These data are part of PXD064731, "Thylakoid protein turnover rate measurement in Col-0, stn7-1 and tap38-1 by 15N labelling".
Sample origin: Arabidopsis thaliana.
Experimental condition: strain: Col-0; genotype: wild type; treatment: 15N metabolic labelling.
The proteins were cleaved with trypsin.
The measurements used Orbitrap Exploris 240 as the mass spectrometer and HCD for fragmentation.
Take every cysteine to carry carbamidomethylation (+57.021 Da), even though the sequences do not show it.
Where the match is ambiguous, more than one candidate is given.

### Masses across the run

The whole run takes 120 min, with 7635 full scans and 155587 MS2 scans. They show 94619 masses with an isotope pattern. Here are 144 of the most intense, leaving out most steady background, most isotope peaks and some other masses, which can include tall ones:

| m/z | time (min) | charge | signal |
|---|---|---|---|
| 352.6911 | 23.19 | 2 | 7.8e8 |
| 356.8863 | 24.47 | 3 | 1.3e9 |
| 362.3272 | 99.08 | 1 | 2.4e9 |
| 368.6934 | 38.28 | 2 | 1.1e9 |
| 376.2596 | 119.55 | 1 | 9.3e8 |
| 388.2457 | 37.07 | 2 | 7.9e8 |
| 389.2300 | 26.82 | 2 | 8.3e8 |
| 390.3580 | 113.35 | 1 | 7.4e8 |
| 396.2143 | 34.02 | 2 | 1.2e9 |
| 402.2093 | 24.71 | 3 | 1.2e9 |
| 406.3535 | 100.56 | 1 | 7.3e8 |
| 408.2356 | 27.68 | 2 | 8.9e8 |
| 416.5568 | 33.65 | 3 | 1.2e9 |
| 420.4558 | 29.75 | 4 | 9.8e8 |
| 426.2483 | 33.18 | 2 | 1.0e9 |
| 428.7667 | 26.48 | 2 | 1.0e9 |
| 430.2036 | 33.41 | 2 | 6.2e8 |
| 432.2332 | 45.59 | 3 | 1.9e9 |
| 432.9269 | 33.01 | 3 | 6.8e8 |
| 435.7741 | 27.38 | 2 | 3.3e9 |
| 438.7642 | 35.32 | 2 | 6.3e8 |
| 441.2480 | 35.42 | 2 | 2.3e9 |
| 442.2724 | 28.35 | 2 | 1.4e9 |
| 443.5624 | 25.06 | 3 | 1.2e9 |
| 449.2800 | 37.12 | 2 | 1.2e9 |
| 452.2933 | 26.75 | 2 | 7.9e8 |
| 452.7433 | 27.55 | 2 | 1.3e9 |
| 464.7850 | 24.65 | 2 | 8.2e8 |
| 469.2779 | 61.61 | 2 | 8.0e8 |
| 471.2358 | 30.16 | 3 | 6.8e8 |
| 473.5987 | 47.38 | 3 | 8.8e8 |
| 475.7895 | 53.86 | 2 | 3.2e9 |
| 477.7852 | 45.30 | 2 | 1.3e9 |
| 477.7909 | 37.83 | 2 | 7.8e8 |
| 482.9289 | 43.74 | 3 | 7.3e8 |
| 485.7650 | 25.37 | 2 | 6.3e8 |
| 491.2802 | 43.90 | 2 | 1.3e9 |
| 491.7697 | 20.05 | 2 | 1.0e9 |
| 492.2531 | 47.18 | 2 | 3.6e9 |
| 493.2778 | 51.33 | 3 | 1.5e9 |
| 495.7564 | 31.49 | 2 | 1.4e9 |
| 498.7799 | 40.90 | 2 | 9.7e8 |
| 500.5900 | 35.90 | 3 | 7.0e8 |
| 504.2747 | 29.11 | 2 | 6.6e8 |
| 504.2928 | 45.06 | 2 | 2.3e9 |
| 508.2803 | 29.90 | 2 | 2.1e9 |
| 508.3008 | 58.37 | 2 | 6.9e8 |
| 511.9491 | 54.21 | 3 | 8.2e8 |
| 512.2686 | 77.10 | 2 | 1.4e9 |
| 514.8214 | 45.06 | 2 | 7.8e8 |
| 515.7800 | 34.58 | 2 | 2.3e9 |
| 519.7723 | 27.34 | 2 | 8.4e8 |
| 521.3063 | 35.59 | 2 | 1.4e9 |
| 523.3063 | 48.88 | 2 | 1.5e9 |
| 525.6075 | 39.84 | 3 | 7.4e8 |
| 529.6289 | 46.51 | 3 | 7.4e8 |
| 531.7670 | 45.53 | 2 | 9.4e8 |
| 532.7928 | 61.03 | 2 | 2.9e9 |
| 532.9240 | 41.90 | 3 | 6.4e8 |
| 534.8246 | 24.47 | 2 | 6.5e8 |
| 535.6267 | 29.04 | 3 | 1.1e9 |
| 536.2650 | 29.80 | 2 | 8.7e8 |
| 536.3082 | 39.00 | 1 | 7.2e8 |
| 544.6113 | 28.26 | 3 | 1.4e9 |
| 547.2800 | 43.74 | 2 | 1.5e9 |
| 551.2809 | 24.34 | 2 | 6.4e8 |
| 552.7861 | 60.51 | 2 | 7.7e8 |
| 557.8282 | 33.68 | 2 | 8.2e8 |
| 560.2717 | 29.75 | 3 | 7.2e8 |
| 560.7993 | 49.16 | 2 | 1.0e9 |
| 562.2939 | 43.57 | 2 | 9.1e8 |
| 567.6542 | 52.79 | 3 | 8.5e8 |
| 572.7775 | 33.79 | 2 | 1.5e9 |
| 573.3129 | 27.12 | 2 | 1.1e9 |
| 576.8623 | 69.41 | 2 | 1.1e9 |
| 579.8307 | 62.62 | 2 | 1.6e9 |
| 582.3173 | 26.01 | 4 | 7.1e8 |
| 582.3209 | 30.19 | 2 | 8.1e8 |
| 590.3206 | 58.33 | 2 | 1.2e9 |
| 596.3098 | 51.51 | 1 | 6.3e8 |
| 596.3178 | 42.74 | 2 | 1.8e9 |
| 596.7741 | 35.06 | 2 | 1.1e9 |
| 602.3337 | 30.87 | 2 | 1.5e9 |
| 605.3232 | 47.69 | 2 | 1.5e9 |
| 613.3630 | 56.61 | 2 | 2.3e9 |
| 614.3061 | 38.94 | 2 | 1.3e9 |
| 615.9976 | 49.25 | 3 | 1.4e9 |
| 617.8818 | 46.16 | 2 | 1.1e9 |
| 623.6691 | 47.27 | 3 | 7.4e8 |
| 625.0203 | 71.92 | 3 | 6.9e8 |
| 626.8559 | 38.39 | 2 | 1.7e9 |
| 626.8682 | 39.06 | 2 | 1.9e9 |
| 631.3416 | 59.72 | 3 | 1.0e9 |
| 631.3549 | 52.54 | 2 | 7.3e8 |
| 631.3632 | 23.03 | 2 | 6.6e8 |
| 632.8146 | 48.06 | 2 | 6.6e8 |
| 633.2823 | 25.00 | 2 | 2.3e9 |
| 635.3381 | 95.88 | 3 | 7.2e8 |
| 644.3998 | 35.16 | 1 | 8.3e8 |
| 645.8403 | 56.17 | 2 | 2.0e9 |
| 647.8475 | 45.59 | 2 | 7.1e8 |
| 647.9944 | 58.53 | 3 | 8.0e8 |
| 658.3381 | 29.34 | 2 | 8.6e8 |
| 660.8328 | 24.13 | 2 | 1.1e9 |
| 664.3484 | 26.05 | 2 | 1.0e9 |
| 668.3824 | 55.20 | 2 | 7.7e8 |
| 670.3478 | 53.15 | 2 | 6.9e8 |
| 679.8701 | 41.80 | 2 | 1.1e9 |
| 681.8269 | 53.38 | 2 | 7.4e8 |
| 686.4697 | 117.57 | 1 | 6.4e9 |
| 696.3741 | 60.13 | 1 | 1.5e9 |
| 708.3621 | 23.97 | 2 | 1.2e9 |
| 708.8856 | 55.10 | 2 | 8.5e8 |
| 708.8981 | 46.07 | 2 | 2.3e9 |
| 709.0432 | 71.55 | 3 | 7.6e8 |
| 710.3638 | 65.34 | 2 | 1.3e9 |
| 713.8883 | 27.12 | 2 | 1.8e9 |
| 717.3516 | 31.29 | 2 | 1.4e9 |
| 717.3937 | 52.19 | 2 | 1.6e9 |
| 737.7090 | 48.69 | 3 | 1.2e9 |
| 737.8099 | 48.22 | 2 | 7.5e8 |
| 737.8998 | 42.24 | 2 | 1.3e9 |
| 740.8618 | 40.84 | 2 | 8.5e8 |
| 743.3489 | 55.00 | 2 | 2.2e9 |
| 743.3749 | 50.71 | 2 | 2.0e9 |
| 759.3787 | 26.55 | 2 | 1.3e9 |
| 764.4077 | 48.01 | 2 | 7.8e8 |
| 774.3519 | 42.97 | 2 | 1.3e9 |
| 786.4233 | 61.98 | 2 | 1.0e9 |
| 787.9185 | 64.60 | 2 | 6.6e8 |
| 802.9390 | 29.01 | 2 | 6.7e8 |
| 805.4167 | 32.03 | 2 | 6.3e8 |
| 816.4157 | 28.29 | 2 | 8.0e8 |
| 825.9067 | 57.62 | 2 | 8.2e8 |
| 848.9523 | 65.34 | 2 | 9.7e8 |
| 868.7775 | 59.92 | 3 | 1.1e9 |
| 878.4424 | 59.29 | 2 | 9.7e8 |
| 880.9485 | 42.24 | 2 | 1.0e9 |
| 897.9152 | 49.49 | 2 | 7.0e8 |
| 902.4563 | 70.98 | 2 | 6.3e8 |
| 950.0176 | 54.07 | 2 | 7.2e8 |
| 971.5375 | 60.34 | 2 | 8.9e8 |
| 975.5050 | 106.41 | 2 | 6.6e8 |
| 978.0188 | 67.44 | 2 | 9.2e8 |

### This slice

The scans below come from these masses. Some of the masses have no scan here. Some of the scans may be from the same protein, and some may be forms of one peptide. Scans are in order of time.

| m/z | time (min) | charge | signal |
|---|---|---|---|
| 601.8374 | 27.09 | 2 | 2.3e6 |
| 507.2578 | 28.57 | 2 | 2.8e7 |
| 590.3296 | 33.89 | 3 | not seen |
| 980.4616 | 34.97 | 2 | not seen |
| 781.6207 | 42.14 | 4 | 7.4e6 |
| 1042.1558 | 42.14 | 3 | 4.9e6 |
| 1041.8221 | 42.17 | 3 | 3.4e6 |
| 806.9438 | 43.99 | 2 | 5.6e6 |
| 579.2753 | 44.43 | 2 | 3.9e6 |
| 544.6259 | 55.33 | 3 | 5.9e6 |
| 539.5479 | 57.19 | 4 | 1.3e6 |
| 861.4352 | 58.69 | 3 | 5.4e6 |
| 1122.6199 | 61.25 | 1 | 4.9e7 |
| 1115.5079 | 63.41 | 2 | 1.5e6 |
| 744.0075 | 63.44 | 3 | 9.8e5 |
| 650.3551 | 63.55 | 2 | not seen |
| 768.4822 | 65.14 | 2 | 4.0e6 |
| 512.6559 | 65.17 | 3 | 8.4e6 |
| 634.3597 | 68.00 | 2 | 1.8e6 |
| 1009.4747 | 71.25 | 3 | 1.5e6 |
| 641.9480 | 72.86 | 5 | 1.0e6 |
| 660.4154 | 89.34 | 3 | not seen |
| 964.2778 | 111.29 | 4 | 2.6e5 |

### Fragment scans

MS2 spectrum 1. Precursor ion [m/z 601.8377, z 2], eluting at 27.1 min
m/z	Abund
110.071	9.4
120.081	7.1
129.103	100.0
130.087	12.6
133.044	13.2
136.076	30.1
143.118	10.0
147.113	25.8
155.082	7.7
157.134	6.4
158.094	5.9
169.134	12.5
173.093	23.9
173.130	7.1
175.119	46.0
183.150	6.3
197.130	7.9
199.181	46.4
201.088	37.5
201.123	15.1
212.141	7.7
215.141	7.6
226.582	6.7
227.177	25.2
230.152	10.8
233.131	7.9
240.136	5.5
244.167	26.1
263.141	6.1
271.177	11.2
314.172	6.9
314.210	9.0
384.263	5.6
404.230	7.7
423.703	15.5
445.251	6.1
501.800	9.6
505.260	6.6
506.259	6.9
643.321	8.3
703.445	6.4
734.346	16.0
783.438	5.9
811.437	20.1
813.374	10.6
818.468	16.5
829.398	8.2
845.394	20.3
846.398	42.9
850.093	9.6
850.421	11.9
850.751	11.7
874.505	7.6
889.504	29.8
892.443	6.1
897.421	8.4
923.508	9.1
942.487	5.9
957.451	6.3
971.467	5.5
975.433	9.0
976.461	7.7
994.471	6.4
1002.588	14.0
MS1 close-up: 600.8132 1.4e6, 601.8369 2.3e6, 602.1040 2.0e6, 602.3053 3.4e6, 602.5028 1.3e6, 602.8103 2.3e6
Explained peaks: y1 +K 147.113, y6 703.445, y7 +D 818.468, y8 +A 889.504, y8++ 445.251, y9 +I 1002.588, y9++ 501.800, b2 +AE 201.088, b3 +I 314.172, y1-H2O 129.103, y1-NH3 130.087, a2 173.093
Leading candidate: AEIADSIKLDK (confidence 0.99)
From: hypothetical protein (AT9943_LOCUS9383, A0A7G2EKA0)

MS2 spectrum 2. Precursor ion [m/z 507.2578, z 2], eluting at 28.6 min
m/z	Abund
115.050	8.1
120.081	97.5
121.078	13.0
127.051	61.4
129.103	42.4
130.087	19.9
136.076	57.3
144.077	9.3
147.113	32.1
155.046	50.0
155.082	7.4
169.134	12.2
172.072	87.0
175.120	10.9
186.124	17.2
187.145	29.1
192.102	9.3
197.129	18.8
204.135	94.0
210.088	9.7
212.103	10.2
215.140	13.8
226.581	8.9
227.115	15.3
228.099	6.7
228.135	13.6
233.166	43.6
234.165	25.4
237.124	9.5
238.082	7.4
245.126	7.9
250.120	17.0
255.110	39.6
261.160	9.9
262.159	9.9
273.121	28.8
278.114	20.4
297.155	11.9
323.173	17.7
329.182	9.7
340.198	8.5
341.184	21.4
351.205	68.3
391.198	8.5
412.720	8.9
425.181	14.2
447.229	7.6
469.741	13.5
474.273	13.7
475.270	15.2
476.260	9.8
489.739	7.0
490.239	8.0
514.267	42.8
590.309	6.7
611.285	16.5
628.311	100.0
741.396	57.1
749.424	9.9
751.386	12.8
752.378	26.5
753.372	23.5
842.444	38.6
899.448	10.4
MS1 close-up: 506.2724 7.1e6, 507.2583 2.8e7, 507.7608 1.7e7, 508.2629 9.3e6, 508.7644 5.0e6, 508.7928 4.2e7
Explained peaks: y1 +K 147.113, y2 +G 204.135, y3 +F 351.205, y8 842.444, b2 +NG 172.072, y1-H2O 129.103, y1-NH3 130.087, y2-H2O 186.124, y4-NH3 391.198, y8-H2O++ 412.720, b2-NH3 155.046, a2 144.077, immonium F 120.081, immonium Y 136.076
Leading candidate: NGLYSAGFGK (confidence 0.98)
From: Probable indole-3-pyruvate monooxygenase YUCCA11 (YUC11, Q9LPL3)

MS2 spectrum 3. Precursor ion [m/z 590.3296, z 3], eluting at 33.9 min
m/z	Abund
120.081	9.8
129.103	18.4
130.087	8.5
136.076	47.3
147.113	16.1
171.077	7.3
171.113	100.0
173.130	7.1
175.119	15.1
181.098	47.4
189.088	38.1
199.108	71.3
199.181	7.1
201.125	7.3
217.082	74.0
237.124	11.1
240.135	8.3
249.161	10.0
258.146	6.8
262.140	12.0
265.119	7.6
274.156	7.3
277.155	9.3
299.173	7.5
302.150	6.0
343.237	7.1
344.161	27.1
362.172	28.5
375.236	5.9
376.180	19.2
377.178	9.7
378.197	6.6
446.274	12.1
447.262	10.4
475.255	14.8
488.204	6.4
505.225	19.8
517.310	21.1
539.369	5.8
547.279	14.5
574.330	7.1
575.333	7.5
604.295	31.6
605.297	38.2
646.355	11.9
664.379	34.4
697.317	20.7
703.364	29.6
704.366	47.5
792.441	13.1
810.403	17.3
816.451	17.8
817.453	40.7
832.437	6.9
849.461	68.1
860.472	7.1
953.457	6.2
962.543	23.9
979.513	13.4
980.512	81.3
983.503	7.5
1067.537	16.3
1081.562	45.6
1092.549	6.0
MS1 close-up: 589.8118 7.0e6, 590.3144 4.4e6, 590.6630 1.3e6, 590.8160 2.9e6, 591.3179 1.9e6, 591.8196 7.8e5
Explained peaks: no assignments
Leading candidate: unidentified
A peptide near this m/z would explain some peaks: SEIGQFAATVR (2+, m/z 589.81): y1 175.119, b2 217.082, y3 375.236, y4 446.274, y5 517.310, y6 664.379, y7 792.441, y8 849.461, y9 962.543

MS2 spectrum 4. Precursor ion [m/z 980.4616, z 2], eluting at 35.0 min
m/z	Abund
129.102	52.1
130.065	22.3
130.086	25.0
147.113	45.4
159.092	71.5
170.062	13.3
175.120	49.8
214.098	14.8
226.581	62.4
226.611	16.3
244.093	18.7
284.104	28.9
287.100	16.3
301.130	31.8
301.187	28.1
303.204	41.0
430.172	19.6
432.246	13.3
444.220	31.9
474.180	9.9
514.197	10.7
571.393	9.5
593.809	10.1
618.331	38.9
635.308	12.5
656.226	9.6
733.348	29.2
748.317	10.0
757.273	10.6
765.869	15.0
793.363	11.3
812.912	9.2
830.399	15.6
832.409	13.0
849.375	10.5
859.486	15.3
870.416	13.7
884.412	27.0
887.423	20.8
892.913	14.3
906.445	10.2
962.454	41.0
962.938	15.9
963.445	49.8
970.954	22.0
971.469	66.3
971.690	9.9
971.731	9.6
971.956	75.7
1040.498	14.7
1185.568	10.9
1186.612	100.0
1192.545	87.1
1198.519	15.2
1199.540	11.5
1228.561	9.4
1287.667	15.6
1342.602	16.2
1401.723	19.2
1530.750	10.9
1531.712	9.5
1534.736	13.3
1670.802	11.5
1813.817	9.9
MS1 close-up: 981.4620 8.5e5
Explained peaks: y1 +K 147.113, y3 +GV 303.204, y4 +E 432.246, y5 +W 618.331, y6 +D 733.348, y7 +V 832.409, y10 +PEK 1186.612, y10++ 593.809, y11 +T 1287.667, y12 +N 1401.723, y13 +E 1530.750, y13++ 765.869, y14++ +E 830.399, y15++ +N 887.423, b2 +WN 301.130, b3 +E 430.172, b11 1342.602, b15 1813.817, y1-H2O 129.102, y1-NH3 130.086, b2-NH3 284.104, b5-NH3 656.226, b6-NH3 757.273, precursor-H2O++ 971.469, precursor-NH3++ 971.956, NE internal 244.093, EENT internal 474.180, immonium W 159.092
Leading candidate: WNEENTPEKVDWEGVK (confidence 0.99)
From: NAD(P)-binding domain-containing protein (At4g31530, A0A654FUJ6)

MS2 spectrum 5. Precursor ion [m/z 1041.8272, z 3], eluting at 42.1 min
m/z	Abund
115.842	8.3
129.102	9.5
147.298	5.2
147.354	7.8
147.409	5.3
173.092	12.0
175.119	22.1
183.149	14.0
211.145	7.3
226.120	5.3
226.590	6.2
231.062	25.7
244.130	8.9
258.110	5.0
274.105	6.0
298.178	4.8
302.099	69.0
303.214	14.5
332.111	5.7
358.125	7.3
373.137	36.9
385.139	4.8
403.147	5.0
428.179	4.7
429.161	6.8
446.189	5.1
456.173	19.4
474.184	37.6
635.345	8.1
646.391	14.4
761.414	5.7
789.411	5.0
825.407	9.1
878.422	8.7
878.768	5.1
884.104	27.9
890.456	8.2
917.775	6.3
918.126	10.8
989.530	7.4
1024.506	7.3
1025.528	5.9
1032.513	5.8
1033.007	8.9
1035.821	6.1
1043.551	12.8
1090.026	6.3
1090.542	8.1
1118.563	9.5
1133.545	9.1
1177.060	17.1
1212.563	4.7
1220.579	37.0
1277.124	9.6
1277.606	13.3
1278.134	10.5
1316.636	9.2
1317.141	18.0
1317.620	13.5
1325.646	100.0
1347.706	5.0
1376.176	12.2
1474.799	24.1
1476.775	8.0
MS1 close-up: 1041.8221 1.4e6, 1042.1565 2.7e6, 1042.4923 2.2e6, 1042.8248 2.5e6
Explained peaks: y1 +R 175.119, y2 +K 303.214, y5 +TIE 646.391, y6 +D 761.414, y7 +E 890.456, y8 +V 989.530, y9 +E 1118.563, y11 +TK 1347.706, y12 +E 1476.775, y13++ +T 789.411, y17++ 1032.513, y18++ +D 1090.026, y19++ +S 1133.545, y20++ +S 1177.060, y21++ +S 1220.579, y22++ +L 1277.124, y23++ +P 1325.646, y24++ +T 1376.176, b2 +DD 231.062, b3 +A 302.099, b4 +A 373.137, b5 +T 474.184, y23-H2O++ 1316.636, y23-NH3++ 1317.141, b5-H2O 456.173, a3 274.105, a5 446.189, precursor-H2O+++ 1035.821, AT internal 173.092, PL-CO internal 183.149, PL internal 211.145, AAT-H2O internal 226.120, AAT internal 244.130, QE internal 258.110, PLS internal 298.178, y17++ 13C 1033.007
Leading candidate: DDAATPLSSSDQTQETETKEVEDTIEKR (confidence 0.99)
From: hypothetical protein (AXX17_At1g48980, A0A178W6Q7)

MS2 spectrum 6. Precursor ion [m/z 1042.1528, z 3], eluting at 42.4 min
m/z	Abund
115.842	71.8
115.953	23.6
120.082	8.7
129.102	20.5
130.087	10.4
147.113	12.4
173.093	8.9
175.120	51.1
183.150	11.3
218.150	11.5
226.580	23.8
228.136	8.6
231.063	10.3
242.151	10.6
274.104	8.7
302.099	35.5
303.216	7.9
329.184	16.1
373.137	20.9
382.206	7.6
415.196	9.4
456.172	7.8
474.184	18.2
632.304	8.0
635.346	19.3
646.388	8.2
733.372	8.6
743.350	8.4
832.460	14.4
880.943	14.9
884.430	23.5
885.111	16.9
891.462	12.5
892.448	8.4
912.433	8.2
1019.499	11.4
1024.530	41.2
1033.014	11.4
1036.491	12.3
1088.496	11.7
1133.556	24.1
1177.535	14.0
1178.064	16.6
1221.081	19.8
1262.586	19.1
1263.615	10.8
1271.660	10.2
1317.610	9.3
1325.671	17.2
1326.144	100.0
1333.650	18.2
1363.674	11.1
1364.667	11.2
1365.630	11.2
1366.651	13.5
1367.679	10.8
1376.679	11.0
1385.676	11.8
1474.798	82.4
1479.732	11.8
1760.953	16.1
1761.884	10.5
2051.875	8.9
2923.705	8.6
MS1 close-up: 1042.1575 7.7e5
Explained peaks: y1 +R 175.120, y2 +K 303.216, y5 +TIE 646.388, y17++ 1033.014, y20++ +SSD 1177.535, y21++ +S 1221.081, y23++ +PL 1326.144, y24++ +T 1376.679, b2 +DD 231.063, b3 +A 302.099, b4 +A 373.137, b5 +T 474.184, y23-NH3++ 1317.610, y24-H2O++ 1367.679, b5-H2O 456.172, a3 274.104, precursor-NH3+++ 1036.491
Leading candidate: DDAATPLSSSDQTQ(deam)ETETKEVEDTIEKR (confidence 0.35); else DDAATPLSSSDQ(deam)TQETETKEVEDTIEKR (confidence 0.35); else anything else (confidence 0.30)
These differ only in where the modification sits.
From: hypothetical protein (AXX17_At1g48980, A0A178W6Q7), if the peptide is right

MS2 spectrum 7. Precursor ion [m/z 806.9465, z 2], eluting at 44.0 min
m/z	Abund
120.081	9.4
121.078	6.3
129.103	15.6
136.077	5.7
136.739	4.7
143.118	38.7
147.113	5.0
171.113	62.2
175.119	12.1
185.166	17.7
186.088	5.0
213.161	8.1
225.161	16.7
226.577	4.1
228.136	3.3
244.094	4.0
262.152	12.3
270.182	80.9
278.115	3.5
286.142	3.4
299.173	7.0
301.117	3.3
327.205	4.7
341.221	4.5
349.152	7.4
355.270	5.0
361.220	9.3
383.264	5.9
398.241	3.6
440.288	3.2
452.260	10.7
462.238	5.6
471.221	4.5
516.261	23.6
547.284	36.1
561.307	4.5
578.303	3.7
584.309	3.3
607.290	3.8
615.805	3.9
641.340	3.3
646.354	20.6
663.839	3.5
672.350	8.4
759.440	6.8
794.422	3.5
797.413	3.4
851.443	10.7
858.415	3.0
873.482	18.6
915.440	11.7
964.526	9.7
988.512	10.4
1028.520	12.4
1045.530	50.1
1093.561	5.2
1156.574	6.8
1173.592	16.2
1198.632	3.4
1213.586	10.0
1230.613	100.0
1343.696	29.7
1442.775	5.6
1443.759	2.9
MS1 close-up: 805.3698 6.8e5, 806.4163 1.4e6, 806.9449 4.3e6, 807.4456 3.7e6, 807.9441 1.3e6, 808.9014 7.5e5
Explained peaks: y1 +R 175.119, y2 +S 262.152, y3 +V 361.220, y5 +GE 547.284, y6 +V 646.354, y7 +L 759.440, y8 +N 873.482, y9 +D 988.512, y10 +G 1045.530, y11 +Q 1173.592, y12 +G 1230.613, y12++ 615.805, y13 +I 1343.696, y13++ 672.350, y14 +V 1442.775, b2 +AV 171.113, b3 +V 270.182, b4 +I 383.264, b5 +G 440.288, y11-NH3 1156.574, y12-NH3 1213.586, y13-NH3++ 663.839, a2 143.118, a4 355.270, VI-CO internal 185.166, GQ internal 186.088, VI internal 213.161, NL internal 228.136, IGQ internal 299.173, QGD internal 301.117, NLV internal 327.205, VIGQ internal 398.241
Leading candidate: AVVIGQGDNLVGEVSR (confidence 0.99)
From: NAD(P)-binding domain-containing protein (At4g31530, A0A654FUJ6)
Apparently also in the isolation window: GLDQGILGGEGVPPM(ox)R (2+, m/z 806.42): b3 286.142, b5 471.221, y4 516.261, b6 584.309, y8 858.415, y9 915.440, y10 1028.520, y12 1198.632

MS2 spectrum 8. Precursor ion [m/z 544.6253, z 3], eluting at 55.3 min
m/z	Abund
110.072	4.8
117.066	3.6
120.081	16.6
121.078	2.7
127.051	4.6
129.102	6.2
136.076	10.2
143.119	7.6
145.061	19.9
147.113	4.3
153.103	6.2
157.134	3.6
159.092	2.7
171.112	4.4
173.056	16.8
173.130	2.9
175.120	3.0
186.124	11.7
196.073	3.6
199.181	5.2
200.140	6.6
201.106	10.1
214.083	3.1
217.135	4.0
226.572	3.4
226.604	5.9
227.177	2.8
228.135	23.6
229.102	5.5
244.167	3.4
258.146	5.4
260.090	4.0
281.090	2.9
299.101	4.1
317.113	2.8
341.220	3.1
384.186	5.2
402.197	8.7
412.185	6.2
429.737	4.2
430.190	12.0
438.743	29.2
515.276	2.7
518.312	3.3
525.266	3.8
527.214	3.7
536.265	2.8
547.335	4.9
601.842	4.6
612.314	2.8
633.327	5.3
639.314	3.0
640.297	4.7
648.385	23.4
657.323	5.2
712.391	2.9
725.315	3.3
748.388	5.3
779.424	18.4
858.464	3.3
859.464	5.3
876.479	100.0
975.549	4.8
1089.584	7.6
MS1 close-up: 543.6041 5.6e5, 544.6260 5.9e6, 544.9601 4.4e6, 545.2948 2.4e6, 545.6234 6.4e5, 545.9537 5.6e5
Explained peaks: y1 +K 147.113, y2 +P 244.167, y4 +FR 547.335, y5 +T 648.385, y6 +M 779.424, y7 +P 876.479, y7++ 438.743, y8 +V 975.549, y9 +N 1089.584, y10++ +I 601.842, b2 +N(deam)G 173.056, b3 +S 260.090, b4 +G 317.113, b5 +L 430.190, b7 +IN 657.323, y1-H2O 129.102, y7-H2O 858.464, y7-H2O++ 429.737, b4-H2O 299.101, b5-H2O 412.185, b6-H2O 525.266, b7-H2O 639.314, b7-NH3 640.297, a2 145.061, a5 402.197, GL-CO internal 143.119, GL internal 171.112, LI-CO internal 199.181, IN-CO internal 200.140, PM-CO internal 201.106, LI internal 227.177, IN internal 228.135, PM internal 229.102, SGL internal 258.146, LIN internal 341.220, MTFR internal 536.265, immonium F 120.081
Leading candidate: N(deam)GSGLINVPMTFRPK (confidence 0.99)
From: hypothetical protein (AT9943_LOCUS9383, A0A7G2EKA0)

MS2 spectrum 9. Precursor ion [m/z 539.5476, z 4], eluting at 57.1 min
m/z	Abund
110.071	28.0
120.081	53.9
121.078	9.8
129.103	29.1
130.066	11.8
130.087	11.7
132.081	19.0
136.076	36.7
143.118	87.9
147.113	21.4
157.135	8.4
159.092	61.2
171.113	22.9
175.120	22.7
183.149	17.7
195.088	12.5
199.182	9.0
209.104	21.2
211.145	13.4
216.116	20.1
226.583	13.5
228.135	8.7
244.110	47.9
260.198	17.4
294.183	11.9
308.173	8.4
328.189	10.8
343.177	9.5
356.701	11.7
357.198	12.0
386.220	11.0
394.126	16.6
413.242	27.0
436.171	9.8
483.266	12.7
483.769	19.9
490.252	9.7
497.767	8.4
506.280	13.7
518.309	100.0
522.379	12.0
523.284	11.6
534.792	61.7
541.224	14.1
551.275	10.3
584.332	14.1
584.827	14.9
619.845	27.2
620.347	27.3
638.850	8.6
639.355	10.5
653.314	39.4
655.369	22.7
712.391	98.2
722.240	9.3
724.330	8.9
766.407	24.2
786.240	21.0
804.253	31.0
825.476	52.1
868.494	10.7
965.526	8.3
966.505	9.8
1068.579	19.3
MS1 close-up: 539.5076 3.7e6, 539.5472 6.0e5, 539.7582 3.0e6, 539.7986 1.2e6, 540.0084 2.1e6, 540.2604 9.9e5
Explained peaks: y1 +K 147.113, y2 +I 260.198, y4 +DD 490.252, y5 +Y 653.314, y6 +I 766.407, b2 +AH 209.104, b7 724.330, b12++ 638.850, y1-H2O 129.103, y1-NH3 130.087, y17-NH3++ 965.526, immonium H 110.071, immonium Y 136.076, b12++ 13C 639.355
Leading candidate: AHGEETVKIPLTLIYDDIK (confidence 0.99)
From: hypothetical protein (AT9943_LOCUS9383, A0A7G2EKA0)

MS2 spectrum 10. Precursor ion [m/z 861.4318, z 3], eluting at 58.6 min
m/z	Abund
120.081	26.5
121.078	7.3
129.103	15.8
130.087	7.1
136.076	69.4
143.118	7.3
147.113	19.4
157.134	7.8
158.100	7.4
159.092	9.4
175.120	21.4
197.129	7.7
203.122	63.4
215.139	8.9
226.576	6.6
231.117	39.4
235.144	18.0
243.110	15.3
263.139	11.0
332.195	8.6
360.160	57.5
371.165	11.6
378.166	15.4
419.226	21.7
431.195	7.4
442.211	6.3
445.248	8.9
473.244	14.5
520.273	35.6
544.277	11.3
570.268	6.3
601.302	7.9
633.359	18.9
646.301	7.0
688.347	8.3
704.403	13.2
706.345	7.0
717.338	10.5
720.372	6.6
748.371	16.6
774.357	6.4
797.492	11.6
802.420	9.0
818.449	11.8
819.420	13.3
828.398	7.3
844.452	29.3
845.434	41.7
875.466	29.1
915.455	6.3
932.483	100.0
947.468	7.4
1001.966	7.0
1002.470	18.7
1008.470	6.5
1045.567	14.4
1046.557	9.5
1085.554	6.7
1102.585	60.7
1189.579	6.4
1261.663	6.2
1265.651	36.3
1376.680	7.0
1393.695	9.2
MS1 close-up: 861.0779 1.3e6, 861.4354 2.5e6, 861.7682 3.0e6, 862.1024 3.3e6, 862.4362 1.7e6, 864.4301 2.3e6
Explained peaks: y1 +K 147.113, y3 +GQ 332.195, y4 +S 419.226, y5 +T 520.273, y6 +L 633.359, y7 +A 704.403, y8 +N 818.449, y9 +G 875.466, y10 +G 932.483, y11 +L 1045.567, y12 +G 1102.585, y13 +Y 1265.651, y14 +Q 1393.695, b2 +MV 231.117, b3 +E 360.160, b4 +I 473.244, b5 +A 544.277, b6 +G 601.302, b7 +F 748.371, b8 +A 819.420, b9 +Q 947.468, b11 +NQ 1189.579, y1-H2O 129.103, y1-NH3 130.087, y10-NH3 915.455, y12-NH3 1085.554, y14-NH3 1376.680, y14-H2O++ 688.347, a2 203.122, a4 445.248, a7 720.372, LT-H2O internal 197.129, LT internal 215.139, QN internal 243.110, immonium F 120.081, immonium Y 136.076
Leading candidate: MVEIAGFAQNQQYGLGGNALTSGQK (confidence 0.99)
From: hypothetical protein (AXX17_At1g48980, A0A178W6Q7)

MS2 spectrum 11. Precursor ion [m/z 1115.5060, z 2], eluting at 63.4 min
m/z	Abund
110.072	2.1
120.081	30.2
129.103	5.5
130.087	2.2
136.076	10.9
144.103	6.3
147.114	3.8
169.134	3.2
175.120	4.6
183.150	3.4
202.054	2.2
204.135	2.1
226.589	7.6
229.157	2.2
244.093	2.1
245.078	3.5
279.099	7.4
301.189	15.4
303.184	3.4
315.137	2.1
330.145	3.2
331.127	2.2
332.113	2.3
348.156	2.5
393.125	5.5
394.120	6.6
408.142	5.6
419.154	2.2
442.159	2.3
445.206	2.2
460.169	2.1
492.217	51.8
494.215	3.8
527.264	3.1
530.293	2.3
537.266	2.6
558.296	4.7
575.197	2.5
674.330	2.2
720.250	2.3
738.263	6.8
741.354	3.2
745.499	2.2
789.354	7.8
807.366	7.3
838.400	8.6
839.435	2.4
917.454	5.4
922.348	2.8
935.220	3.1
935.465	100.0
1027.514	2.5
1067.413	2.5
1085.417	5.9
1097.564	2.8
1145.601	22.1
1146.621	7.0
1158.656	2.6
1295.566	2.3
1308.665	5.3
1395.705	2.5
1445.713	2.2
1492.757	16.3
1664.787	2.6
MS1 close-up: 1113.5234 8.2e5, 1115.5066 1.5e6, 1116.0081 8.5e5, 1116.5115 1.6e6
Explained peaks: y1 +K 147.114, y4 +QFD 537.266, y6 +GF 741.354, y7 +P 838.400, y8 +P 935.465, y10 +PI 1145.601, y11 +Y 1308.665, y12 +S 1395.705, y13 +P 1492.757, y15 +GD 1664.787, b2 +YD 279.099, b3 +E 408.142, b7 738.263, b9 +PS 922.348, b10 +Y 1085.417, b12 +PI 1295.566, y1-H2O 129.103, y1-NH3 130.087, y8-H2O 917.454, b7-H2O 720.250, b10-H2O 1067.413, AGD internal 244.093, DE internal 245.078, PSY-H2O internal 330.145, SAGD internal 331.127, DES internal 332.113, PSY internal 348.156, PPGFQ internal 527.264, PSYPI internal 558.296, PPGFQF internal 674.330, immonium F 120.081, immonium Y 136.076
Leading candidate: YDESAGDPSYPIPPGFQFDK (confidence 0.99)
From: hypothetical protein (AXX17_At1g48980, A0A178W6Q7)

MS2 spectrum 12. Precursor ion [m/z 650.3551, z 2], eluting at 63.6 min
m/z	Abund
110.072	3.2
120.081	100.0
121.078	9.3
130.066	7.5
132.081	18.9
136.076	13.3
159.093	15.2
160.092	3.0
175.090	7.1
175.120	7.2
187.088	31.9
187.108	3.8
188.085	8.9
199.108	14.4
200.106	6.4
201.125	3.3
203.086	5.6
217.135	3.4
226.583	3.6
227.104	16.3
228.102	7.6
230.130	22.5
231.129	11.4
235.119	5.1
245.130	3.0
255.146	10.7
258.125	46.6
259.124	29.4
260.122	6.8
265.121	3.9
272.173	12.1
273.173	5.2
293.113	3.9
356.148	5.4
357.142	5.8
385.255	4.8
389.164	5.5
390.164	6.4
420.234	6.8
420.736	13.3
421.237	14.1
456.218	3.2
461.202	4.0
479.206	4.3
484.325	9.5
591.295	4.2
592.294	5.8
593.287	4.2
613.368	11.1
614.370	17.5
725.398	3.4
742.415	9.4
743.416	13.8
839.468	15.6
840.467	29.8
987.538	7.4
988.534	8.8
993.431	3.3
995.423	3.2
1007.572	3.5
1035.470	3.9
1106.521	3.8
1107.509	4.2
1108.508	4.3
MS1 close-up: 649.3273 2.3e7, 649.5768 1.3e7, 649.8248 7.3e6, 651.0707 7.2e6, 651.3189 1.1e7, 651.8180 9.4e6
Explained peaks: y1 +R 175.120, y2 +P 272.173, y3 +L 385.255, y2-NH3 255.146, immonium W 159.093
Leading candidate: WKPKQCSLPR (confidence 0.25); else anything else (confidence 0.75)
From: Protein trichome birefringence-like 1 (TBL1, Q9LHL6), if the peptide is right

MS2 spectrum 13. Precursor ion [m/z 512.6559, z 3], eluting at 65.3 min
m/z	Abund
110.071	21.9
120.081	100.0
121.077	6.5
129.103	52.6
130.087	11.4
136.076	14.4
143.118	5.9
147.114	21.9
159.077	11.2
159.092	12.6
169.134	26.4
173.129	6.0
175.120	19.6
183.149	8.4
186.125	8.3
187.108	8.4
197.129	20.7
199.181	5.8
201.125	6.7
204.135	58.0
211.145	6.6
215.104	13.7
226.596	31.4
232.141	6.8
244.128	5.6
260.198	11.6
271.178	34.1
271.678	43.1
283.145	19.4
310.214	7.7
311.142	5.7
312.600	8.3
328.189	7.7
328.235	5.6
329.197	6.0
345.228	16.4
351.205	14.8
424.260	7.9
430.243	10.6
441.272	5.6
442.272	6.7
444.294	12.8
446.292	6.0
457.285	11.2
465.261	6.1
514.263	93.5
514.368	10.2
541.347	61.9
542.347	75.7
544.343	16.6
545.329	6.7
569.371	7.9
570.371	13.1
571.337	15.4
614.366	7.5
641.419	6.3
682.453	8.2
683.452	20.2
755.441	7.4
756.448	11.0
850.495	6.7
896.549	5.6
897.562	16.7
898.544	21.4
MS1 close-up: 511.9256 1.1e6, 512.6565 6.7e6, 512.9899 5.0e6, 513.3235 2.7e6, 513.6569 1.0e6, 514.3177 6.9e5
Explained peaks: y1 +R 175.120, y2 +G 232.141, y3 +L 345.228, y4 +V 444.294, y5 +P 541.347, y5++ 271.178, y7 +DV 755.441, b5 569.371, b6 +I 682.453, b8 +VD 896.549
Leading candidate: IKVDLIVDVPVLGR (confidence 0.99)
From: hypothetical protein (AT9943_LOCUS9383, A0A7G2EKA0)

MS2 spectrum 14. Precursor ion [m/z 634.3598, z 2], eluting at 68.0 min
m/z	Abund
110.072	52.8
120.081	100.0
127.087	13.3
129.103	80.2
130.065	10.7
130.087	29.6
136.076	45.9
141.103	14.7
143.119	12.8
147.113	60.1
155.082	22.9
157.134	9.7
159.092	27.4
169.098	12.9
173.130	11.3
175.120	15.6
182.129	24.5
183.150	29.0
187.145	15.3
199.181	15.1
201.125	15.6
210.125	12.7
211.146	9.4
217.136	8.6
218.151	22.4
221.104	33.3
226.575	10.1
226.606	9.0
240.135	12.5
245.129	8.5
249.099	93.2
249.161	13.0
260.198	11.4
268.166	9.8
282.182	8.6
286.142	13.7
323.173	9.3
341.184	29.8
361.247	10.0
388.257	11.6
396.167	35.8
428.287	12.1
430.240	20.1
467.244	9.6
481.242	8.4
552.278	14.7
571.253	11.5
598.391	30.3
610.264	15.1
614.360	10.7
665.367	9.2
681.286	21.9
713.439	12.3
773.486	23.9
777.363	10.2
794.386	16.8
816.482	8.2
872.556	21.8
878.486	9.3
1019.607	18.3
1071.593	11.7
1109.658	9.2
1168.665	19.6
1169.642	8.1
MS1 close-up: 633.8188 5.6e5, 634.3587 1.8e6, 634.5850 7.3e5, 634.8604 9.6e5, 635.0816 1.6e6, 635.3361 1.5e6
Explained peaks: y1 +K 147.113, y2 +L 260.198, y3 +T 361.247, y7 773.486, y8 +V 872.556, y9 +F 1019.607, b2 +(pyro)-QH 249.099, b3 +F 396.167, b5 +VD 610.264, b7 +AL 794.386, y1-H2O 129.103, y1-NH3 130.087, b7-NH3 777.363, a2 221.104, VDA internal 286.142, immonium H 110.072, immonium F 120.081
Leading candidate: (pyro)-QHFVDALLTLK (confidence 0.99)
From: Cytochrome P450 98A3 (CYP98A3, O22203)

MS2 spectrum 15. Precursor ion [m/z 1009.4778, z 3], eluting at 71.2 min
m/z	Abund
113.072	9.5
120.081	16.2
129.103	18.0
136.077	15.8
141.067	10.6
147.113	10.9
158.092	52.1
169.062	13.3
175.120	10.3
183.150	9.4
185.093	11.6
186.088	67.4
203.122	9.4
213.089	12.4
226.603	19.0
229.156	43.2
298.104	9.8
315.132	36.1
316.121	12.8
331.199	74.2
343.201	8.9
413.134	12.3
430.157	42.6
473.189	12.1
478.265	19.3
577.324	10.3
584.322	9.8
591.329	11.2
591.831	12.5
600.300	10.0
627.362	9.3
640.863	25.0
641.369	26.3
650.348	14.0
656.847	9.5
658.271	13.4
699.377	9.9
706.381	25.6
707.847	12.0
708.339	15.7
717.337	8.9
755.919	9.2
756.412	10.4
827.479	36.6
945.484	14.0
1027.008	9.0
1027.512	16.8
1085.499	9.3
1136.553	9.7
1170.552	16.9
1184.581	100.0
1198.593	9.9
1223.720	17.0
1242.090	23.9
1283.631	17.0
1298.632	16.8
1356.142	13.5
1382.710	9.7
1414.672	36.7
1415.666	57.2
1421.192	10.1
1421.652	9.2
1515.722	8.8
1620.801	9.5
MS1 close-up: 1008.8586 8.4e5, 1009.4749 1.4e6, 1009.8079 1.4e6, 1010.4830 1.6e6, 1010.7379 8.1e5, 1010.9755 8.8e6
Explained peaks: y1 +K 147.113, y3 +PS 331.199, y4 +F 478.265, y6 +TA 650.348, y11 1170.552, y12 +I 1283.631, y13 +V 1382.710, y15 +TH 1620.801, y19++ 1027.008, y22++ +PSM 1184.581, y23++ +D 1242.090, y24++ +L 1298.632, y25++ +D 1356.142, b2 +NA 186.088, b3 +E 315.132, b4 +D 430.157, b6 +LD 658.271, y1-H2O 129.103, b2-NH3 169.062, b3-NH3 298.104, b4-NH3 413.134, a2 158.092, PS internal 185.093, DP internal 213.089, EDLD internal 473.189, immonium F 120.081, y19++ 13C 1027.512
Leading candidate: NAEDLDPSMFEGVTHVICTTGTTAFPSK via the M+1 peak (confidence 0.99)
From: NAD(P)-binding domain-containing protein (At4g31530, A0A654FUJ6)

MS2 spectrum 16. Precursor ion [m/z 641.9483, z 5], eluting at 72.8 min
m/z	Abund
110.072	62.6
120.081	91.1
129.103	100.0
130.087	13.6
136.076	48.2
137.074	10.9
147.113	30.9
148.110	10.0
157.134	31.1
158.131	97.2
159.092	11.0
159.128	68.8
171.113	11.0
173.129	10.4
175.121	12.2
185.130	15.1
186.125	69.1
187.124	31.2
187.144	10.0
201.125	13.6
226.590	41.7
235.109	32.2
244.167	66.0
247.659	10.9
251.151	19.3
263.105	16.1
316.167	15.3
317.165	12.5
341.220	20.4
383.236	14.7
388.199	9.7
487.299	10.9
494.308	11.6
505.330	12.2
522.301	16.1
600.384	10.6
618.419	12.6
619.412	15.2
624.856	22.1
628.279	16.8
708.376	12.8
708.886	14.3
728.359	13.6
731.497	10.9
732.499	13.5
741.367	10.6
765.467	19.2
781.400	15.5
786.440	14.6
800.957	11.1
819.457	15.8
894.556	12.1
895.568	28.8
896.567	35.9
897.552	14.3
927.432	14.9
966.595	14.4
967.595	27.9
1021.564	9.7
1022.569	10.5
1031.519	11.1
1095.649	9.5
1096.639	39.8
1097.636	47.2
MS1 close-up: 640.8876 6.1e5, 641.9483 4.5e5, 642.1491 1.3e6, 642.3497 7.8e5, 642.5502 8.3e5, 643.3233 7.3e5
Explained peaks: y1 +K 147.113, y2 +P 244.167, y4 +HI 494.308, y4++ 247.659, y7 +SAI 765.467, y7++ 383.236, y12++ 624.856, y16++ 819.457, b2 +DF 263.105, b5 +IHD 628.279, b6 +I 741.367, b8 +GE 927.432, b13++ 728.359, b22+++ 781.400, y1-H2O 129.103, y1-NH3 130.087, a2 235.109, immonium H 110.072, immonium F 120.081
Leading candidate: DFIHDIGEKLEGTIGFGKPTADVSAIHIPK (confidence 0.90)
From: hypothetical protein (AT9943_LOCUS9383, A0A7G2EKA0)

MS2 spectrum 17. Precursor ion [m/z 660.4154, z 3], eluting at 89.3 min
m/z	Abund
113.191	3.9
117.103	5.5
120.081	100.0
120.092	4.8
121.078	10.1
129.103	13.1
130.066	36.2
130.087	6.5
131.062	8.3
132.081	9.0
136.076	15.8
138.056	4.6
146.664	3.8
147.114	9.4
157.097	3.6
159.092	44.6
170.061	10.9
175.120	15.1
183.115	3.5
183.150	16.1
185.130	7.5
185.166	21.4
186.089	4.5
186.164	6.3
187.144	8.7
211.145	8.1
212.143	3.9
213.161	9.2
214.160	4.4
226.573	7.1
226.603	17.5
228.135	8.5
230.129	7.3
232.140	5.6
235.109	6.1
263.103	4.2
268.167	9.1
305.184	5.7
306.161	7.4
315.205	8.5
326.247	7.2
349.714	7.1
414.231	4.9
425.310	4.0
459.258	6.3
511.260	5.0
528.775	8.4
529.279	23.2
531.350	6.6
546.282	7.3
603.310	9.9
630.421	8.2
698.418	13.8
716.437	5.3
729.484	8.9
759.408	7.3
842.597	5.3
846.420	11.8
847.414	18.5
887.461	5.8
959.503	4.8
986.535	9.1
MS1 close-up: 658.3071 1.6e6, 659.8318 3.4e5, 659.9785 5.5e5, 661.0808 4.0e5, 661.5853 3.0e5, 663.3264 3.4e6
Explained peaks: y1 +K 147.114, y3++ +LL 187.144, y5 +AS 531.350, y6 +V 630.421, y7 +V 729.484, b2 +LV 213.161, b3 +L 326.247, b4 +V 425.310, y1-H2O 129.103, y1-NH3 130.087, a2 185.166
Leading candidate: LVLVVGGTGGVGQLVVASLLK (confidence 0.90)
From: NAD(P)-binding domain-containing protein (At4g31530, A0A654FUJ6)

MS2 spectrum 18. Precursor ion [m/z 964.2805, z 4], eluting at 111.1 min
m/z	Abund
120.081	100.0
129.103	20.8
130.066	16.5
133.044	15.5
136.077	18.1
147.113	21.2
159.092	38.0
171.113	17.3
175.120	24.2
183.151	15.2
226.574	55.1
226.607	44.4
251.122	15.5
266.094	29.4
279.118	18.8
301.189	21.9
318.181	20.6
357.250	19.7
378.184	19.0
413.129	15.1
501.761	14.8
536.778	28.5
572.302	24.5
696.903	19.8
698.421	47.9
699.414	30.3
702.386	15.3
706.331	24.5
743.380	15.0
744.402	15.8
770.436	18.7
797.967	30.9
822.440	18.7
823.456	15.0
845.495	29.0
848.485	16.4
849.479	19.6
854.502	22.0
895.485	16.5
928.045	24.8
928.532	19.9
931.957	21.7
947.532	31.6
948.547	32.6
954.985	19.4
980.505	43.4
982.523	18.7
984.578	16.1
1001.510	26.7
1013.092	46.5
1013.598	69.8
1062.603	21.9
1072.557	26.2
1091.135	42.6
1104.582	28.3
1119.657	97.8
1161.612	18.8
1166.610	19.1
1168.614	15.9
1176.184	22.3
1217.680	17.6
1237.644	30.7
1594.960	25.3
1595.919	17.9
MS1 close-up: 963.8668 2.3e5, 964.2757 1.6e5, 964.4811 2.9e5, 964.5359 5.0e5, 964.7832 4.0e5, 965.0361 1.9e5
Explained peaks: y1 +K 147.113, y15++ 797.967, y16++ +L 854.502, y17++ +F 928.045, y18++ +L 984.578, y19++ +G 1013.092, y21++ +GV 1091.135, y22++ +G 1119.657, y23++ +I 1176.184, b2 +MF 279.118, b3 +V 378.184, b6 +AQE 706.331, b9 +PVV 1001.510, b10 +A 1072.557, y1-H2O 129.103, y16-H2O++ 845.495, a2 251.122, FVA internal 318.181, immonium F 120.081, immonium C(cam) 133.044, y19++ 13C 1013.598
Leading candidate: MFVAQEPVVAASCLIGGVGLFLPAVVRPILDSLEASK (confidence 0.90)
From: Fiber protein Fb11 (AN1_LOCUS11182, A0A654F3S4)

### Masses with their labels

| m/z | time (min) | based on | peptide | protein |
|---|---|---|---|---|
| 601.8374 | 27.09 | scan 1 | AEIADSIKLDK | hypothetical protein (A0A7G2EKA0) |
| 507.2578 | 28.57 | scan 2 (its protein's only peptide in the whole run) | NGLYSAGFGK | YUC11 (rests on one peptide) |
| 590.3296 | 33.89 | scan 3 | not assigned | - |
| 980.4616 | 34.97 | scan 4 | WNEENTPEKVDWEGVK | NAD(P)-binding domain-containing protein (A0A654FUJ6) |
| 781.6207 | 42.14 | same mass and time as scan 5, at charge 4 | DDAATPLSSSDQTQETETKEVEDTIEKR | hypothetical protein (A0A178W6Q7) |
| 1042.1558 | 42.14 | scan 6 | DDAATPLSSSDQTQ(deam)ETETKEVEDTIEKR (only a guess) | hypothetical protein (A0A178W6Q7), if the peptide is right |
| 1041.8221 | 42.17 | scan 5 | DDAATPLSSSDQTQETETKEVEDTIEKR | hypothetical protein (A0A178W6Q7) |
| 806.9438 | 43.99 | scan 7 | AVVIGQGDNLVGEVSR | NAD(P)-binding domain-containing protein (A0A654FUJ6) |
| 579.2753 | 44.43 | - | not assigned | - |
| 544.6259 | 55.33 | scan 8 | N(deam)GSGLINVPMTFRPK | hypothetical protein (A0A7G2EKA0) |
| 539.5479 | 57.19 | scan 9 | AHGEETVKIPLTLIYDDIK | hypothetical protein (A0A7G2EKA0) |
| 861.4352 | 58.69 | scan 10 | MVEIAGFAQNQQYGLGGNALTSGQK | hypothetical protein (A0A178W6Q7) |
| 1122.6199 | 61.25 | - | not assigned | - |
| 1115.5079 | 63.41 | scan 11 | YDESAGDPSYPIPPGFQFDK | hypothetical protein (A0A178W6Q7) |
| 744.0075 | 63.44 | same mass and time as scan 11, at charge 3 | YDESAGDPSYPIPPGFQFDK | hypothetical protein (A0A178W6Q7) |
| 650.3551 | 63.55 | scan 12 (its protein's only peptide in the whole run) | WKPKQCSLPR (only a guess) | TBL1, if the peptide is right (rests on one peptide) |
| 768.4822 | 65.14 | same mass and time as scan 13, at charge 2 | IKVDLIVDVPVLGR | hypothetical protein (A0A7G2EKA0) |
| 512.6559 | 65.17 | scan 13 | IKVDLIVDVPVLGR | hypothetical protein (A0A7G2EKA0) |
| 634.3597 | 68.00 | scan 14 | (pyro)-QHFVDALLTLK | CYP98A3 |
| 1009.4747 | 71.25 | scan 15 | NAEDLDPSMFEGVTHVICTTGTTAFPSK via the M+1 peak | NAD(P)-binding domain-containing protein (A0A654FUJ6) |
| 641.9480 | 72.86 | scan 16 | DFIHDIGEKLEGTIGFGKPTADVSAIHIPK | hypothetical protein (A0A7G2EKA0) |
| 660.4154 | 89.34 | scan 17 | LVLVVGGTGGVGQLVVASLLK | NAD(P)-binding domain-containing protein (A0A654FUJ6) |
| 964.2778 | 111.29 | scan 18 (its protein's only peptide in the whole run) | MFVAQEPVVAASCLIGGVGLFLPAVVRPILDSLEASK | Fiber protein Fb11 (A0A654F3S4) (rests on one peptide) |

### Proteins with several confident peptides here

- Scans 1, 8, 9, 13 and 16: 5 peptides of hypothetical protein (AT9943_LOCUS9383, A0A7G2EKA0). These scans cover residues 48-77, 128-146, 162-175 and 244-269 of its 335 residues.
- Scans 4, 7, 15 and 17: 4 peptides of NAD(P)-binding domain-containing protein (At4g31530, A0A654FUJ6). These scans cover residues 75-95, 131-158, 160-175 and 261-276 of its 324 residues.
- Scans 5, 10 and 11: 3 peptides of hypothetical protein (AXX17_At1g48980, A0A178W6Q7). These scans cover residues 59-86, 109-128 and 149-173 of its 195 residues. Scan 6 may belong here too.